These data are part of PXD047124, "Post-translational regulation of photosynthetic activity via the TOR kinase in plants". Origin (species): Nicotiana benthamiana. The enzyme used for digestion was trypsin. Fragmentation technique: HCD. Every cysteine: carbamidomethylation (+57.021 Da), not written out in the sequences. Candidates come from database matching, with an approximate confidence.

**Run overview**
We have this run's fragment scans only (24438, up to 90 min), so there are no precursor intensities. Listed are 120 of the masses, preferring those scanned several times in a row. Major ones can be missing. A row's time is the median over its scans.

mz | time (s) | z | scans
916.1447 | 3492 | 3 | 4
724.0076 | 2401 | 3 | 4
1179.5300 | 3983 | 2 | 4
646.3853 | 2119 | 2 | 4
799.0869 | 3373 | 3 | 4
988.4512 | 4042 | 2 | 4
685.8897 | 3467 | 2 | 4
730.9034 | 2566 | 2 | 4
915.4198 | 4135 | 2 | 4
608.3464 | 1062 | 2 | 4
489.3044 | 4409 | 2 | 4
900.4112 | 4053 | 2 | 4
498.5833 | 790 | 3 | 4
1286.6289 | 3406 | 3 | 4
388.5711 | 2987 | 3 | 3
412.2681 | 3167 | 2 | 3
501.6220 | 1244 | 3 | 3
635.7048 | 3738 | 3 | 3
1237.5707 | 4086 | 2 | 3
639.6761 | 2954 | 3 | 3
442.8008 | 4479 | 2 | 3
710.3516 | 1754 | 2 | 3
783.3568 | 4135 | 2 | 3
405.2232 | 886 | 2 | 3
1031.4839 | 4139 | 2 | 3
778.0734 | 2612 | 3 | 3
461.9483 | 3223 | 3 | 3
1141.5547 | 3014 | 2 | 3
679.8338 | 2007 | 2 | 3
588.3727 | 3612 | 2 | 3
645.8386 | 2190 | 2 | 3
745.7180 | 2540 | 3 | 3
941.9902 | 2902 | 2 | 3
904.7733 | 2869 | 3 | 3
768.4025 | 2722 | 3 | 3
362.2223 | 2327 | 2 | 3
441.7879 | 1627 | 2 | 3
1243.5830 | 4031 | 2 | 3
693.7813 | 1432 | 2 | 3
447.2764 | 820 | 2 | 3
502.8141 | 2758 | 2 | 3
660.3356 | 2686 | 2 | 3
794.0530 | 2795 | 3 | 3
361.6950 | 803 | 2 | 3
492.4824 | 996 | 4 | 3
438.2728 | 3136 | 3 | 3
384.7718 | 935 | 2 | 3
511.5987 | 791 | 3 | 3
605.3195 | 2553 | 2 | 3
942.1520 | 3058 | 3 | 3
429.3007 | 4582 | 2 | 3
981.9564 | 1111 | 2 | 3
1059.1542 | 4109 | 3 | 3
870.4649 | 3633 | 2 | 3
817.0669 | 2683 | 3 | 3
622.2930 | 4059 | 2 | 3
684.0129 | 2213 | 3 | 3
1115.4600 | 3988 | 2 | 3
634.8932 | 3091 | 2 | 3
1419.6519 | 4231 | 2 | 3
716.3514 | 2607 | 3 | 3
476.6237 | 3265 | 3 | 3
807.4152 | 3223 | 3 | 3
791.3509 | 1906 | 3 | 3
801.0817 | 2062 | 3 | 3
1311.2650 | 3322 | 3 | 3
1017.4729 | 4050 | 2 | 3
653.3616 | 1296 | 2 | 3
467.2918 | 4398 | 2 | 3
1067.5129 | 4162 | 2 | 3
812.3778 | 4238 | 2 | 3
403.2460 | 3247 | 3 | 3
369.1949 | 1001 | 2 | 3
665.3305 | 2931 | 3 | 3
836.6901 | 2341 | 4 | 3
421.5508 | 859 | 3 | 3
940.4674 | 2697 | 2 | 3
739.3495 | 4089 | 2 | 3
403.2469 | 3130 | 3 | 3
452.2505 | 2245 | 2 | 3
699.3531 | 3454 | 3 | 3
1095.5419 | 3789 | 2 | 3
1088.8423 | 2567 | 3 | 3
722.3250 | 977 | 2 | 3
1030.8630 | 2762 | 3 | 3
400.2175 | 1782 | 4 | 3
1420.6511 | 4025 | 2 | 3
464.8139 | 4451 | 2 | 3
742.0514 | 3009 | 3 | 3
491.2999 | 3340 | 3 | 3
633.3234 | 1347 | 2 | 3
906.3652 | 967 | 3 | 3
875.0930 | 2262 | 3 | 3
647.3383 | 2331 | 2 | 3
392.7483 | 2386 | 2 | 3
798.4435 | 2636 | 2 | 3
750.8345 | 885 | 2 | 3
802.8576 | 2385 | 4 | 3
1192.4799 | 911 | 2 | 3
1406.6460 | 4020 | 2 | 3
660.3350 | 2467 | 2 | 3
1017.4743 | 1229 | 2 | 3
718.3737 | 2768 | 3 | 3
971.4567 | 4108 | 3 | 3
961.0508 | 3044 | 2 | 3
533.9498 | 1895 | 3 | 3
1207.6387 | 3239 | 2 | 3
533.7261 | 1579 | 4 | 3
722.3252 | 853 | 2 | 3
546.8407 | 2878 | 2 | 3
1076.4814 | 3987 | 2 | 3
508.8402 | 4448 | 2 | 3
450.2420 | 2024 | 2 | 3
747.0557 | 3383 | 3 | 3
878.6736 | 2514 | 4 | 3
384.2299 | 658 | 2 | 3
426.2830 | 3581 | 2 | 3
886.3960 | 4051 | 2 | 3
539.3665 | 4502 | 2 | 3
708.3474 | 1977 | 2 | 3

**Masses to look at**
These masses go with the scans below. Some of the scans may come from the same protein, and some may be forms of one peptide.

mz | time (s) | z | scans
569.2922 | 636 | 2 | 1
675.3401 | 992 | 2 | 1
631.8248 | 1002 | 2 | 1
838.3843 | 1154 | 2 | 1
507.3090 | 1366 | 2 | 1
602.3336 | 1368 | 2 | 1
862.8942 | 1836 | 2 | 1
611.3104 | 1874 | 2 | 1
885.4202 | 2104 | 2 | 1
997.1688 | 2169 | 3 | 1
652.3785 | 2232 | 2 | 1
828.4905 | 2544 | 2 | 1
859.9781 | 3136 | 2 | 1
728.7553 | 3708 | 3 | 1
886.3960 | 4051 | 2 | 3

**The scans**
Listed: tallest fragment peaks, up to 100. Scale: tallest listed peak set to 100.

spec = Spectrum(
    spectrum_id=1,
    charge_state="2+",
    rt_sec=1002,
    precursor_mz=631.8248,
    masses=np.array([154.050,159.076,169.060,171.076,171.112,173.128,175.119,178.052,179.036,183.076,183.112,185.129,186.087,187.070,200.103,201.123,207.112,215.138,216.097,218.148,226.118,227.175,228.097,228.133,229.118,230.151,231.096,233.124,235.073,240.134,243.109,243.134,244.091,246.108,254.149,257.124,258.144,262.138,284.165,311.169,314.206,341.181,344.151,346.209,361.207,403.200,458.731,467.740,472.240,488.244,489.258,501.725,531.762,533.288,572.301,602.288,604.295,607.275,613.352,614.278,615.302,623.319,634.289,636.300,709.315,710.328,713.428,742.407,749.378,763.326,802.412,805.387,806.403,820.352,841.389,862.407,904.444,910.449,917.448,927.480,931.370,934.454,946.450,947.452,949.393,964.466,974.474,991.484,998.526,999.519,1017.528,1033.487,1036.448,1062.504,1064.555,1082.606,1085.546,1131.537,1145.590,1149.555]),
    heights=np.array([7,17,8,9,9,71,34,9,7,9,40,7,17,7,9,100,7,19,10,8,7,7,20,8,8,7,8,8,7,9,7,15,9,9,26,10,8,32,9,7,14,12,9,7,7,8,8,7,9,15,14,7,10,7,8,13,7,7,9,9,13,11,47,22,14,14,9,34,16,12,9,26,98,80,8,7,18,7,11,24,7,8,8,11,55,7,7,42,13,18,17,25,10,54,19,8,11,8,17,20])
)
First choice: LSAGQGLM[Oxidation]QVDK
ID confidence: almost certain
Source protein: Tripeptidyl-peptidase 2 (LOC104243251, A0A1U7Y430, Nicotiana sylvestris)
Fragment annotation:
  262.138 y2
  361.207 y3
  489.258 y4
  636.300 y5
  749.378 y6
  806.403 y7
  934.454 y8
  467.740 y8²⁺
  991.484 y9
  1062.504 y10
  531.762 y10²⁺
  1149.555 y11
  201.123 b2
  472.240 y4-NH3
  572.301 y5-CH4SO
  742.407 y7-CH4SO
  917.448 y8-NH3
  458.731 y8-H2O²⁺
  927.480 y9-CH4SO
  974.474 y9-NH3
  998.526 y10-CH4SO
  1085.546 y11-CH4SO
  1131.537 y11-H2O
  183.112 b2-H2O
  254.149 b3-H2O
  311.169 b4-H2O
  173.128 a2
  623.319 precursor-NH3²⁺
  216.097 internal SAG
  243.109 internal GQG
  257.124 internal AGQ
  344.151 internal SAGQ
Another precursor seems to contribute: DISGSSINPSER (2+), giving y1 175.119, b2 229.118, y4 488.244, y5 602.288, y9 946.450, y10 1033.487

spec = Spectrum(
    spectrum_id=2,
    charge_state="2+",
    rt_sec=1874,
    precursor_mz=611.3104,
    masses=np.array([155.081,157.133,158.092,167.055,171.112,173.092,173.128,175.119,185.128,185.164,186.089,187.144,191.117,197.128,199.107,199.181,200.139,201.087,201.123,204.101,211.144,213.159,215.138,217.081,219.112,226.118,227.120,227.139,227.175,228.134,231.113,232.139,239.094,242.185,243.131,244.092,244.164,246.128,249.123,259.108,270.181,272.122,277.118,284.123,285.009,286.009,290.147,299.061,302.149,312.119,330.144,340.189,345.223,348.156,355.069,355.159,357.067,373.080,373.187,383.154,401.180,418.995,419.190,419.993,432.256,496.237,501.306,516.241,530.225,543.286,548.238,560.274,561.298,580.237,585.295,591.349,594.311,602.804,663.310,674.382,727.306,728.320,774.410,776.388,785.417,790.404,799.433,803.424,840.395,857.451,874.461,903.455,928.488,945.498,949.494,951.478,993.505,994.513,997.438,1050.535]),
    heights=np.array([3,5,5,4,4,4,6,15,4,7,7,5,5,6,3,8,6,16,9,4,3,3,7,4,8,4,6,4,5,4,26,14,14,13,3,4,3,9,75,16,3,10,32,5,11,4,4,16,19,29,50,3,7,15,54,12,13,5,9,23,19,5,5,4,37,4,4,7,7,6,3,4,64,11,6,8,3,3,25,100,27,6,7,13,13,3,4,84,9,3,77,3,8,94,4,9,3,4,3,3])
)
First choice: EFAAEIESLGR
ID confidence: almost certain
Source protein: non-specific serine/threonine protein kinase (LecRK, A0A0K1U1U6, Nicotiana benthamiana)
Fragment annotation:
  175.119 y1
  232.139 y2
  345.223 y3
  432.256 y4
  561.298 y5
  674.382 y6
  803.424 y7
  874.461 y8
  945.498 y9
  277.118 b2
  348.156 b3
  419.190 b4
  548.238 b5
  158.092 y1-NH3
  543.286 y5-H2O
  785.417 y7-H2O
  259.108 b2-H2O
  330.144 b3-H2O
  401.180 b4-H2O
  530.225 b5-H2O
  249.123 a2
  171.112 internal LG
  173.092 internal AE-CO
  173.128 internal SL-CO
  191.117 internal FA-CO
  201.087 internal AE
  201.123 internal SL
  215.138 internal EI-CO
  217.081 internal ES
  219.112 internal FA
  243.131 internal EI
  272.122 internal AAE
  290.147 internal FAA

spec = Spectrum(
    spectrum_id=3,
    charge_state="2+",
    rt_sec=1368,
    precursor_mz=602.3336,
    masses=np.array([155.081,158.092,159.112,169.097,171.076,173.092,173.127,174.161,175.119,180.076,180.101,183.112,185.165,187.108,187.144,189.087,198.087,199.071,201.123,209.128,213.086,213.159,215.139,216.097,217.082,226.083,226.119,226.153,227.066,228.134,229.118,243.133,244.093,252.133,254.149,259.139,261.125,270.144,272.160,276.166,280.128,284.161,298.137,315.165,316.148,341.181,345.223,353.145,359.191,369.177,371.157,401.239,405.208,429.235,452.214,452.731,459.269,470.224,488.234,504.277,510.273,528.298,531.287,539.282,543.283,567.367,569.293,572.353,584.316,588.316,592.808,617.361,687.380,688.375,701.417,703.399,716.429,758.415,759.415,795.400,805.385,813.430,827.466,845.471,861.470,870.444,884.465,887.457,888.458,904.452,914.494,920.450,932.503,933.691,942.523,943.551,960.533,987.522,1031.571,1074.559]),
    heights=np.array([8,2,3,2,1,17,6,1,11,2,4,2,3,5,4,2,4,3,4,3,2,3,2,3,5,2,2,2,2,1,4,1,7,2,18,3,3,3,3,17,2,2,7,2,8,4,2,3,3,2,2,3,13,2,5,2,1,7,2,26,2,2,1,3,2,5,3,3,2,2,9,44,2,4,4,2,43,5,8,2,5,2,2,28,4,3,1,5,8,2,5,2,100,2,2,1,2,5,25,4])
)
First choice: ATVSEVLVETR
ID confidence: almost certain
Source protein: Uncharacterized protein LOC104236209 (LOC104236209, A0A1U7XPH9, Nicotiana sylvestris)
Fragment annotation:
  175.119 y1
  276.166 y2
  405.208 y3
  504.277 y4
  617.361 y5
  716.429 y6
  845.471 y7
  932.503 y8
  1031.571 y9
  173.092 b2
  272.160 b3
  359.191 b4
  488.234 b5
  158.092 y1-NH3
  259.139 y2-NH3
  827.466 y7-H2O
  914.494 y8-H2O
  155.081 b2-H2O
  254.149 b3-H2O
  341.181 b4-H2O
  470.224 b5-H2O
  569.293 b6-H2O
  159.112 internal VS-CO
  169.097 internal VS-H2O
  173.127 internal TV-CO
  183.112 internal TV-H2O
  185.165 internal VL-CO
  187.108 internal VS
  189.087 internal SE-CO
  199.071 internal SE-H2O
  201.123 internal TV
  213.159 internal VL
  217.082 internal SE
  229.118 internal EV
  298.137 internal VSE-H2O
  316.148 internal VSE
  429.235 internal SEVL

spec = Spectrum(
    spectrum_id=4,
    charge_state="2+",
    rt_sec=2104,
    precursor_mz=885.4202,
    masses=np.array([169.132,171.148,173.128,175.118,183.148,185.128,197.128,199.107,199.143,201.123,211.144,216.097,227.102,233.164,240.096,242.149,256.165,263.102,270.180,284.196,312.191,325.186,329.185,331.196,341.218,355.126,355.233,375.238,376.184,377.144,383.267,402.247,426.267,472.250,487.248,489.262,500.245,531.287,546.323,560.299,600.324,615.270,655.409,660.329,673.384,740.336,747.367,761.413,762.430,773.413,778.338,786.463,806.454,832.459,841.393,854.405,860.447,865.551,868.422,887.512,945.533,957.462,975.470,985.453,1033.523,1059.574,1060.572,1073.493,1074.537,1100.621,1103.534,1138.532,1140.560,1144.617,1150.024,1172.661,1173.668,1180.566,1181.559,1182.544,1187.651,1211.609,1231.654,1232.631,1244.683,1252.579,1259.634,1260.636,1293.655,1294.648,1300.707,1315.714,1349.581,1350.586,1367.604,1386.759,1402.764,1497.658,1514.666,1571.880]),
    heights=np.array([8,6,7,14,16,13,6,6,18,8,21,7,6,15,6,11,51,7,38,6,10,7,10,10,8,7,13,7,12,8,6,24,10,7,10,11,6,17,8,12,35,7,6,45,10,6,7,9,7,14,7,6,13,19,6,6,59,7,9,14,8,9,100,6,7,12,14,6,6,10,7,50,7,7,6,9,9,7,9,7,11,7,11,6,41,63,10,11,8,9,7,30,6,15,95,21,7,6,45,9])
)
First choice: AALFDNYDSIEEGGIR
ID confidence: almost certain
Source protein: Bet1-like SNARE 1-2 (LOC107805119, A0A1S4B6L9, Nicotiana tabacum)
Fragment annotation:
  175.118 y1
  402.247 y4
  531.287 y5
  660.329 y6
  773.413 y7
  860.447 y8
  975.470 y9
  1138.532 y10
  1252.579 y11
  1367.604 y12
  1514.666 y13
  256.165 b3
  957.462 y9-H2O
  1349.581 y12-H2O
  1497.658 y13-NH3
  841.393 y15-NH3²⁺
  500.245 b5-H2O
  615.270 b6-NH3
  778.338 b7-NH3
  1350.586 b12-H2O
  173.128 internal SI-CO
  185.128 internal AL
  201.123 internal SI
  263.102 internal FD
  376.184 internal LFD
  377.144 internal FDN

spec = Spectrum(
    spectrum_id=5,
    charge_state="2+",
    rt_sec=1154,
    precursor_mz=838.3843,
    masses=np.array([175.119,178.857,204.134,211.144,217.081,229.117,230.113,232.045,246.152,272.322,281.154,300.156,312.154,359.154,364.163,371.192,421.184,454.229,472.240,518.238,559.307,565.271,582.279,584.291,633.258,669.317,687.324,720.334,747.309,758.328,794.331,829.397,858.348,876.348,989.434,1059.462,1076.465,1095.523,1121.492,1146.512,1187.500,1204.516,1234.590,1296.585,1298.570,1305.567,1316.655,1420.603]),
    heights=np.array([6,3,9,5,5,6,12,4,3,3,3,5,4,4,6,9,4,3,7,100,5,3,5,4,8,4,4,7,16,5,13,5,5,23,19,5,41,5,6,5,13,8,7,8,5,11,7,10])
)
First choice: AALDTQSLENDPGCGK
ID confidence: almost certain
Source protein: Tripeptidyl-peptidase 2 (LOC104243251, A0A1U7Y430, Nicotiana sylvestris)
Fragment annotation:
  204.134 y2
  364.163 y3
  421.184 y4
  518.238 y5
  633.258 y6
  747.309 y7
  876.348 y8
  989.434 y9
  1076.465 y10
  1204.516 y11
  1305.567 y12
  1420.603 y13
  371.192 b4
  472.240 b5
  687.324 b7
  858.348 y8-H2O
  1187.500 y11-NH3
  758.328 y14-H2O²⁺
  454.229 b5-H2O
  582.279 b6-H2O
  669.317 b7-H2O
  217.081 internal DT
  229.117 internal LD
  230.113 internal TQ
  300.156 internal ALD

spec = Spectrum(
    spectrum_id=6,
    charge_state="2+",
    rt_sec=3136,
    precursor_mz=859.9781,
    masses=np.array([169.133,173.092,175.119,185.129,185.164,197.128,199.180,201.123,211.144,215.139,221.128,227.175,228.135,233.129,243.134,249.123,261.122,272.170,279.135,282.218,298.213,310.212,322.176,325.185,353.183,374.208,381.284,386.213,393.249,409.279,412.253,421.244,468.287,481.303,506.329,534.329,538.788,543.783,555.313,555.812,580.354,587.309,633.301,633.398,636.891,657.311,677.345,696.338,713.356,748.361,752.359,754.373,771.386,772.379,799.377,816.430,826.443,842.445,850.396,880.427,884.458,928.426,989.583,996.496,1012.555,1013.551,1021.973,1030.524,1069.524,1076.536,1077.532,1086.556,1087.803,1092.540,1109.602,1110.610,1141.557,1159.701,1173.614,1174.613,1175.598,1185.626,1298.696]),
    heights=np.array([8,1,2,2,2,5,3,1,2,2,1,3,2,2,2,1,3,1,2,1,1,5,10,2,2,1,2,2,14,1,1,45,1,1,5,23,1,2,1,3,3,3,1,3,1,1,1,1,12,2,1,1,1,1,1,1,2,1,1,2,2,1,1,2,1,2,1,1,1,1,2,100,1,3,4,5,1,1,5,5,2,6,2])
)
First choice: [Gln->pyro-Glu]-QLPVLVPYIPTENPR
ID confidence: almost certain
Source protein: Vacuolar protein sorting-associated protein 41 homolog (LOC104235129, A0A1U7XBU0, Nicotiana sylvestris)
Fragment annotation:
  175.119 y1
  272.170 y2
  386.213 y3
  713.356 y6
  826.443 y7
  1086.556 y9
  543.783 y9²⁺
  1185.626 y10
  1298.696 y11
  322.176 b3
  421.244 b4
  534.329 b5
  633.398 b6
  696.338 y6-NH3
  1069.524 y9-NH3
  989.583 b9-NH3
  197.128 a2
  393.249 a4
  506.329 a5
  211.144 internal LP
  233.129 internal PY-CO
  261.122 internal PY
  310.212 internal LPV
  374.208 internal PYI
  409.279 internal PVLV

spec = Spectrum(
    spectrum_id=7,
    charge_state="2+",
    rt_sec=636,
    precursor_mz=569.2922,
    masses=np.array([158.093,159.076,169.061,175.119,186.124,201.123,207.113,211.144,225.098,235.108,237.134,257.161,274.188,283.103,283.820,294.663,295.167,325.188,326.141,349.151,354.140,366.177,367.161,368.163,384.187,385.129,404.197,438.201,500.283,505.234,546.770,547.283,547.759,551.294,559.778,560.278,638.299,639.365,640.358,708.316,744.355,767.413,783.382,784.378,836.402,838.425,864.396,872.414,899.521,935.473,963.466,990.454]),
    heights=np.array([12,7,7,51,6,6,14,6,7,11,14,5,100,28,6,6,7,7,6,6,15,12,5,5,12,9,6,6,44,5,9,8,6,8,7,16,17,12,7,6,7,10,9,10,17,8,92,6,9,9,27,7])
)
First choice: [Gln->pyro-Glu]-QGNAQRPEVR
ID confidence: almost certain
Source protein: Vacuolar protein sorting-associated protein 41 homolog (LOC104235129, A0A1U7XBU0, Nicotiana sylvestris)
Fragment annotation:
  175.119 y1
  274.188 y2
  500.283 y4
  169.061 b2
  283.103 b3
  354.140 b4
  638.299 b6
  864.396 b8
  963.466 b9
  158.093 y1-NH3
  257.161 y2-NH3
  767.413 y6-NH3
  836.402 a8
  935.473 a9

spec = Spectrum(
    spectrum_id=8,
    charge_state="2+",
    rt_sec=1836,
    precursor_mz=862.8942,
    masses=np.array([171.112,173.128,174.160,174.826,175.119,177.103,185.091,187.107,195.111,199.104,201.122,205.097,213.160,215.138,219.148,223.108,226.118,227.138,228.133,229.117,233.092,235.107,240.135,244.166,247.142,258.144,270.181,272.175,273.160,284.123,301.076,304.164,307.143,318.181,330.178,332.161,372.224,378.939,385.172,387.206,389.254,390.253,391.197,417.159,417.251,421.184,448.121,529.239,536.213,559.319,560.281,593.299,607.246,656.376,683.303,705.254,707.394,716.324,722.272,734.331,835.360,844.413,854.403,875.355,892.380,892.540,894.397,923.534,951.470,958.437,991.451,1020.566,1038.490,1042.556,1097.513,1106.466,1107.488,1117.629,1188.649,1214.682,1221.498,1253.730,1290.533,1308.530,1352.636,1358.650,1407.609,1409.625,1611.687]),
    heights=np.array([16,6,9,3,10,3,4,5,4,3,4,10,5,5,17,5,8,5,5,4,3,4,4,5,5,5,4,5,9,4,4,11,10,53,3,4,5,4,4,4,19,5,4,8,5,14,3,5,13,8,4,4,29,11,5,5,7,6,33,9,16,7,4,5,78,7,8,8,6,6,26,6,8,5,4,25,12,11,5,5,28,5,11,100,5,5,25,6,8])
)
First choice: IGFVSDDVGLDADNCK
ID confidence: almost certain
Source protein: S-adenosylmethionine synthase (LOC104217161, A0A1U7VGZ4, Nicotiana sylvestris)
Fragment annotation:
  307.143 y2
  421.184 y3
  536.213 y4
  607.246 y5
  722.272 y6
  835.360 y7
  892.380 y8
  991.451 y9
  1106.466 y10
  1221.498 y11
  1308.530 y12
  1407.609 y13
  1611.687 y15
  171.112 b2
  318.181 b3
  417.251 b4
  734.331 b7
  705.254 y6-NH3
  875.355 y8-NH3
  1290.533 y12-H2O
  716.324 b7-H2O
  389.254 a4
  177.103 internal GF-CO
  187.107 internal VS
  201.122 internal LD-CO
  205.097 internal GF
  219.148 internal FV-CO
  229.117 internal LD
  247.142 internal FV
  270.181 internal VGL
  304.164 internal GFV
  391.197 internal GFVS
  417.159 internal VSDD

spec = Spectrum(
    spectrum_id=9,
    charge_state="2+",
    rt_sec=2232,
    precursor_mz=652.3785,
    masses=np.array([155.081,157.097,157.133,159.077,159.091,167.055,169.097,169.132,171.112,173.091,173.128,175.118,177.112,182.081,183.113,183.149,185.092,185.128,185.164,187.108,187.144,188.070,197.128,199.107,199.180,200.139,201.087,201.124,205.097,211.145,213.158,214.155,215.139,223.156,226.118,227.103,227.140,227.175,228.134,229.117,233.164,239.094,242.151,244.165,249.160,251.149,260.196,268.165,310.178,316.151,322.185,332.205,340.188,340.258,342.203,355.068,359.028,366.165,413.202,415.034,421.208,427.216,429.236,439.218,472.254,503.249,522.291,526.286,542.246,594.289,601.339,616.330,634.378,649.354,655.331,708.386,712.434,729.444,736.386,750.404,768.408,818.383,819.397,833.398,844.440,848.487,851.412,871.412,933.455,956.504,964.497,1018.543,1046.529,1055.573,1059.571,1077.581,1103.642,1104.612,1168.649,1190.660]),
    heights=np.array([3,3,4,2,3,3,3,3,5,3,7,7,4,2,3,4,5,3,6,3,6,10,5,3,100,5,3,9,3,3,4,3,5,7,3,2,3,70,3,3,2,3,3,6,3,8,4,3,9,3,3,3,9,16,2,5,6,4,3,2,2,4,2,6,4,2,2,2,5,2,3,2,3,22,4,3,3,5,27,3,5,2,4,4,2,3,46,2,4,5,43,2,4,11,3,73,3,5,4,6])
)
First choice: IILLDSPLEYK
ID confidence: almost certain
Source protein: T-complex protein 1 subunit gamma (LOC104234928, A0A1U7X444, Nicotiana sylvestris)
Fragment annotation:
  310.178 y2
  439.218 y3
  649.354 y5
  736.386 y6
  851.412 y7
  964.497 y8
  1077.581 y9
  1190.660 y10
  227.175 b2
  340.258 b3
  421.208 y3-H2O
  833.398 y7-H2O
  1059.571 y9-H2O
  199.180 a2
  157.097 internal SP-CO
  183.149 internal PL-CO
  185.092 internal SP
  201.124 internal LD-CO
  211.145 internal PL
  229.117 internal LD
  316.151 internal LDS
  340.188 internal PLE
  342.203 internal LLD
  413.202 internal LDSP
  427.216 internal SPLE
  429.236 internal LLDS
  503.249 internal PLEY

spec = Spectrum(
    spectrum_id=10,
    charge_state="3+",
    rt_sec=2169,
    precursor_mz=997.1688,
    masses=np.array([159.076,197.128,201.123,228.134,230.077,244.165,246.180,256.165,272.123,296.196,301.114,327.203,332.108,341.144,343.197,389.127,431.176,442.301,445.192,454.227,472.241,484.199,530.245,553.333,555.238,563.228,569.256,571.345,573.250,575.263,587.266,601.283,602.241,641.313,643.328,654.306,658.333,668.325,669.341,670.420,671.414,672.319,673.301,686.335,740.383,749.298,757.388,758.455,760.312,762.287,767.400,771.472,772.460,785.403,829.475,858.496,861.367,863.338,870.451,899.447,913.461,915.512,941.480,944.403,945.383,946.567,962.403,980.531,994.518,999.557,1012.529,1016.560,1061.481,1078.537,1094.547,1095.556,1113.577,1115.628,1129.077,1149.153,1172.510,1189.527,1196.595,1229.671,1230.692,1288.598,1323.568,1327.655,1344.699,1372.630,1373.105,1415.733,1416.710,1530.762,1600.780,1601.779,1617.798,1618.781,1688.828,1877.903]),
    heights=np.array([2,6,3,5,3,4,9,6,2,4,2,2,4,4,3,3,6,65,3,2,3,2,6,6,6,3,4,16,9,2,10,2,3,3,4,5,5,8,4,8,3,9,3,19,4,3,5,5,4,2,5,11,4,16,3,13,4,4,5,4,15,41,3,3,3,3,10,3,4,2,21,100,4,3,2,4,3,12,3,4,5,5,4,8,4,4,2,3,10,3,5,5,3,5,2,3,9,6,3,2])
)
First choice: AAISEDVVQVTTSASDADNVTGSTVEPVVK
ID confidence: almost certain
Source protein: Uncharacterized protein LOC104236209 (LOC104236209, A0A1U7XPH9, Nicotiana sylvestris)
Fragment annotation:
  246.180 y2
  442.301 y4
  571.345 y5
  858.496 y8
  915.512 y9
  1016.560 y10
  1115.628 y11
  1229.671 y12
  1344.699 y13
  1415.733 y14
  1530.762 y15
  1617.798 y16
  1688.828 y17
  256.165 b3
  343.197 b4
  472.241 b5
  587.266 b6
  686.335 b7
  785.403 b8
  913.461 b9
  1012.529 b10
  1113.577 b11
  553.333 y5-H2O
  1600.780 y16-NH3
  454.227 b5-H2O
  569.256 b6-H2O
  668.325 b7-H2O
  994.518 b10-H2O
  1095.556 b11-H2O
  159.076 internal SA
  197.128 internal PV
  201.123 internal IS
  228.134 internal VQ
  230.077 internal DN
  296.196 internal PVV
  301.114 internal ADN
  327.203 internal VVQ
  332.108 internal SED
  389.127 internal SDAD
  431.176 internal SEDV
  445.192 internal ISED
  1601.779 y16-NH3 M+1

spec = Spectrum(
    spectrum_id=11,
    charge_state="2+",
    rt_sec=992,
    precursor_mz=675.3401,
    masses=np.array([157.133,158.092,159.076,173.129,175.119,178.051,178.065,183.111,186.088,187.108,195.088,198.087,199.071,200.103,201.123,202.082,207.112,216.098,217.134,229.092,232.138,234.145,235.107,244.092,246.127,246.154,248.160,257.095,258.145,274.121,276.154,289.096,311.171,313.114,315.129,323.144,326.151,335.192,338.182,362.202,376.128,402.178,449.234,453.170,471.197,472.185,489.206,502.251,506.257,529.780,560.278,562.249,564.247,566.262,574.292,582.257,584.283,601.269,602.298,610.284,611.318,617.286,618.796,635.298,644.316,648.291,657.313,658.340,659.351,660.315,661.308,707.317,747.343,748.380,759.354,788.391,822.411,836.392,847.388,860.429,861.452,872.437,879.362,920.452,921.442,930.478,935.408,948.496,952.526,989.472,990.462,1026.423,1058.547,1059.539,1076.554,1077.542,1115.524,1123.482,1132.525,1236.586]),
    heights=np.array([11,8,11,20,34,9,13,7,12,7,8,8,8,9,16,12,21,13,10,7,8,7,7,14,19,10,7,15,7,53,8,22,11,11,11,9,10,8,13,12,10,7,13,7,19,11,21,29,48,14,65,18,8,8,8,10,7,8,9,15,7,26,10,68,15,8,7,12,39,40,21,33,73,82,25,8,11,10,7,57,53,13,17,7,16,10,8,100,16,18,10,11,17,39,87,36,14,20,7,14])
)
First choice: ICQSLIEGSNTK
ID confidence: almost certain
Source protein: Tetraspanin-8-like (LOC104238356, A0A1U7XG05, Nicotiana sylvestris)
Fragment annotation:
  248.160 y2
  362.202 y3
  449.234 y4
  506.257 y5
  635.298 y6
  748.380 y7
  948.496 y9
  1076.554 y10
  1236.586 y11
  618.796 y11²⁺
  274.121 b2
  402.178 b3
  489.206 b4
  602.298 b5
  617.286 y6-H2O
  930.478 y9-H2O
  1058.547 y10-H2O
  1059.539 y10-NH3
  529.780 y10-H2O²⁺
  610.284 y11-NH3²⁺
  471.197 b4-H2O
  472.185 b4-NH3
  584.283 b5-H2O
  246.127 a2
  376.128 internal CQS

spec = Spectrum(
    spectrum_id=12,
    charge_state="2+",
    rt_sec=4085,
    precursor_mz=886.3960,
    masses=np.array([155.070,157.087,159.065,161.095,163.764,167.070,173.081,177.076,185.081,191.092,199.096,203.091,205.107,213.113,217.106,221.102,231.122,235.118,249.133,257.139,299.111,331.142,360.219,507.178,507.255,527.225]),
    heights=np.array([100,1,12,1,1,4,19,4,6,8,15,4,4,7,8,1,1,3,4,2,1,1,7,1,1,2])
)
First choice: unassigned

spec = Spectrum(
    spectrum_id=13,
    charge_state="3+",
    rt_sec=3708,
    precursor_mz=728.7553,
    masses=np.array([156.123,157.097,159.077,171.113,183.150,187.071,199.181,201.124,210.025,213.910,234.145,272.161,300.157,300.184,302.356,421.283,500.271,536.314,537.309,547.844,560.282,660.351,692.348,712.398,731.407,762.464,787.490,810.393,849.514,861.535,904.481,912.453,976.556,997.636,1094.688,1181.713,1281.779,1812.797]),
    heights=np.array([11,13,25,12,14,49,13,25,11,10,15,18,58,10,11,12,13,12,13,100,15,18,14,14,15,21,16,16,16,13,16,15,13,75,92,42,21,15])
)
First choice: DALLSLGYAVSPPILDLLVSK
ID confidence: highly likely
Source protein: Probable calcium-binding protein CML49 (LOC104214808, A0A1U7VD20, Nicotiana sylvestris)
Fragment annotation:
  234.145 y2
  787.490 y7
  997.636 y9
  1094.688 y10
  547.844 y10²⁺
  1181.713 y11
  187.071 b2
  300.157 b3
  500.271 b5
  904.481 b9
  159.077 a2
  272.161 a3
  171.113 internal LG
  201.124 internal LS
  421.283 internal PPIL

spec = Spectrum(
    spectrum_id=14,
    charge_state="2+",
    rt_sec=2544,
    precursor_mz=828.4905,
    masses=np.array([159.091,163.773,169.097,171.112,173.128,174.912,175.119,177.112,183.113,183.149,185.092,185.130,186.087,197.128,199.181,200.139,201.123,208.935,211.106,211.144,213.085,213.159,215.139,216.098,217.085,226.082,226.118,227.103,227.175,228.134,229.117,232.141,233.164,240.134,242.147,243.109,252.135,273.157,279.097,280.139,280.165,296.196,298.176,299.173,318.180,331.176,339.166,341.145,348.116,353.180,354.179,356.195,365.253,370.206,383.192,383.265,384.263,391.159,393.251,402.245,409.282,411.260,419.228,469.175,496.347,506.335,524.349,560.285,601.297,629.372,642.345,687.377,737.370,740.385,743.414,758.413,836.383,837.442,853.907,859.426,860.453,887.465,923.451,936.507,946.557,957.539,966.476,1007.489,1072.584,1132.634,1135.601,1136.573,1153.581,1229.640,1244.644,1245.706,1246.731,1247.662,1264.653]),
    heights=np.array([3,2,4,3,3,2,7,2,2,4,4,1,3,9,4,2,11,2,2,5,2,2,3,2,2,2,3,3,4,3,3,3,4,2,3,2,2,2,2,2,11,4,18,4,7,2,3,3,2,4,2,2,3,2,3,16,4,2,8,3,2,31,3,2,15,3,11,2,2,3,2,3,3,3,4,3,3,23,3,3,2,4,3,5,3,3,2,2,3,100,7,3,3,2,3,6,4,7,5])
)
First choice: LPSLIPVVPPPELER
ID confidence: almost certain
Source protein: Uncharacterized protein LOC104231083 (LOC104231083, A0A1U7WUN8, Nicotiana sylvestris)
Fragment annotation:
  175.119 y1
  740.385 y6
  837.442 y7
  419.228 y7²⁺
  936.507 y8
  1132.634 y10
  1245.706 y11
  211.144 b2
  298.176 b3
  411.260 b4
  524.349 b5
  280.165 b3-H2O
  393.251 b4-H2O
  506.335 b5-H2O
  183.149 a2
  383.265 a4
  496.347 a5
  173.128 internal SL-CO
  183.113 internal SL-H2O
  185.092 internal PS
  197.128 internal PV
  199.181 internal LI-CO
  201.123 internal SL
  227.103 internal PE
  227.175 internal LI
  296.196 internal PVV
  409.282 internal IPVV

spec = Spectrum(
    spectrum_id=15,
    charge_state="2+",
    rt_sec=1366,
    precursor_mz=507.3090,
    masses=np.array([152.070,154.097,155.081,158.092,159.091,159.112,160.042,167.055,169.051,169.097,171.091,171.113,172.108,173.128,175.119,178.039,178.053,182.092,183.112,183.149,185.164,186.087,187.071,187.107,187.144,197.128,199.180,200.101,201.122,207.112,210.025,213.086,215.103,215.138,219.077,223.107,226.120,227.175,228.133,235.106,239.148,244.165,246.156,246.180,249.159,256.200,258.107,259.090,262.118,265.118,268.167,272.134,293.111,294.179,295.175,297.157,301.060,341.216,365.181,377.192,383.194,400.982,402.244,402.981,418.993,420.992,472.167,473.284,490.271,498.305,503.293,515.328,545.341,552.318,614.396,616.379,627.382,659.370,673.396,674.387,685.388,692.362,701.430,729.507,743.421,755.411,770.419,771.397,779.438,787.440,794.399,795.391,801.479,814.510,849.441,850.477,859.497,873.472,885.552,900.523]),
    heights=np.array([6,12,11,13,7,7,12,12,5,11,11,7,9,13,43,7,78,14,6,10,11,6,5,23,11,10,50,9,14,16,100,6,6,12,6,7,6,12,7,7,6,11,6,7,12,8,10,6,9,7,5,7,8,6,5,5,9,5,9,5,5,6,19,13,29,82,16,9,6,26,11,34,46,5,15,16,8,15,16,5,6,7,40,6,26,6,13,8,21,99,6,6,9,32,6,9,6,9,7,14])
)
First choice: QALSVIINR
ID confidence: almost certain
Source protein: Vacuolar protein sorting-associated protein 41 homolog (LOC104235129, A0A1U7XBU0, Nicotiana sylvestris)
Fragment annotation:
  175.119 y1
  402.244 y3
  515.328 y4
  614.396 y5
  701.430 y6
  814.510 y7
  885.552 y8
  200.101 b2
  158.092 y1-NH3
  272.134 y2-NH3
  182.092 b2-H2O
  295.175 b3-H2O
  383.194 b4-NH3
  172.108 a2
  498.305 precursor-H2O²⁺

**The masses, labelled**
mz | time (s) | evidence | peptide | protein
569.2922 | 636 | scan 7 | [Gln->pyro-Glu]-QGNAQRPEVR | Vacuolar protein sorting-associated protein 41 homolog (A0A1U7XBU0)
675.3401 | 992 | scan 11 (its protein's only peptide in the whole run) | ICQSLIEGSNTK | Tetraspanin-8-like (A0A1U7XG05) (rests on one peptide)
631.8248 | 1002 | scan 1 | LSAGQGLM[Oxidation]QVDK | Tripeptidyl-peptidase 2 (A0A1U7Y430)
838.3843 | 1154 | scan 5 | AALDTQSLENDPGCGK | Tripeptidyl-peptidase 2 (A0A1U7Y430)
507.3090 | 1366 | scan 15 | QALSVIINR | Vacuolar protein sorting-associated protein 41 homolog (A0A1U7XBU0)
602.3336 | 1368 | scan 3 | ATVSEVLVETR | Uncharacterized protein LOC104236209 (A0A1U7XPH9)
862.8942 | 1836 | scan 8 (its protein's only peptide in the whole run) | IGFVSDDVGLDADNCK | S-adenosylmethionine synthase (A0A1U7VGZ4) (rests on one peptide)
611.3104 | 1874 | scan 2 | EFAAEIESLGR | LecRK
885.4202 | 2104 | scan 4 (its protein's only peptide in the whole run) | AALFDNYDSIEEGGIR | Bet1-like SNARE 1-2 (A0A1S4B6L9) (rests on one peptide)
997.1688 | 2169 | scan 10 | AAISEDVVQVTTSASDADNVTGSTVEPVVK | Uncharacterized protein LOC104236209 (A0A1U7XPH9)
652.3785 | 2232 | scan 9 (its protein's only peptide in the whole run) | IILLDSPLEYK | T-complex protein 1 subunit gamma (A0A1U7X444) (rests on one peptide)
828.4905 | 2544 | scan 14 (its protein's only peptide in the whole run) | LPSLIPVVPPPELER | Uncharacterized protein LOC104231083 (A0A1U7WUN8) (rests on one peptide)
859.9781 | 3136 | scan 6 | [Gln->pyro-Glu]-QLPVLVPYIPTENPR | Vacuolar protein sorting-associated protein 41 homolog (A0A1U7XBU0)
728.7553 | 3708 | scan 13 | DALLSLGYAVSPPILDLLVSK | Probable calcium-binding protein CML49 (A0A1U7VD20)
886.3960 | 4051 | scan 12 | unassigned | -

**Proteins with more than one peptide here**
- Scans 1 and 5: 2 peptides of Tripeptidyl-peptidase 2 (LOC104243251, A0A1U7Y430, Nicotiana sylvestris). These scans cover residues 275-290 and 571-582 of its 1354 residues.
- Scans 3 and 10: 2 peptides of Uncharacterized protein LOC104236209 (LOC104236209, A0A1U7XPH9, Nicotiana sylvestris). These scans cover residues 209-238 and 269-279 of its 380 residues.
- Scans 6, 7 and 15: 3 peptides of Vacuolar protein sorting-associated protein 41 homolog (LOC104235129, A0A1U7XBU0, Nicotiana sylvestris). These scans cover residues 328-337, 482-496 and 717-725 of its 960 residues.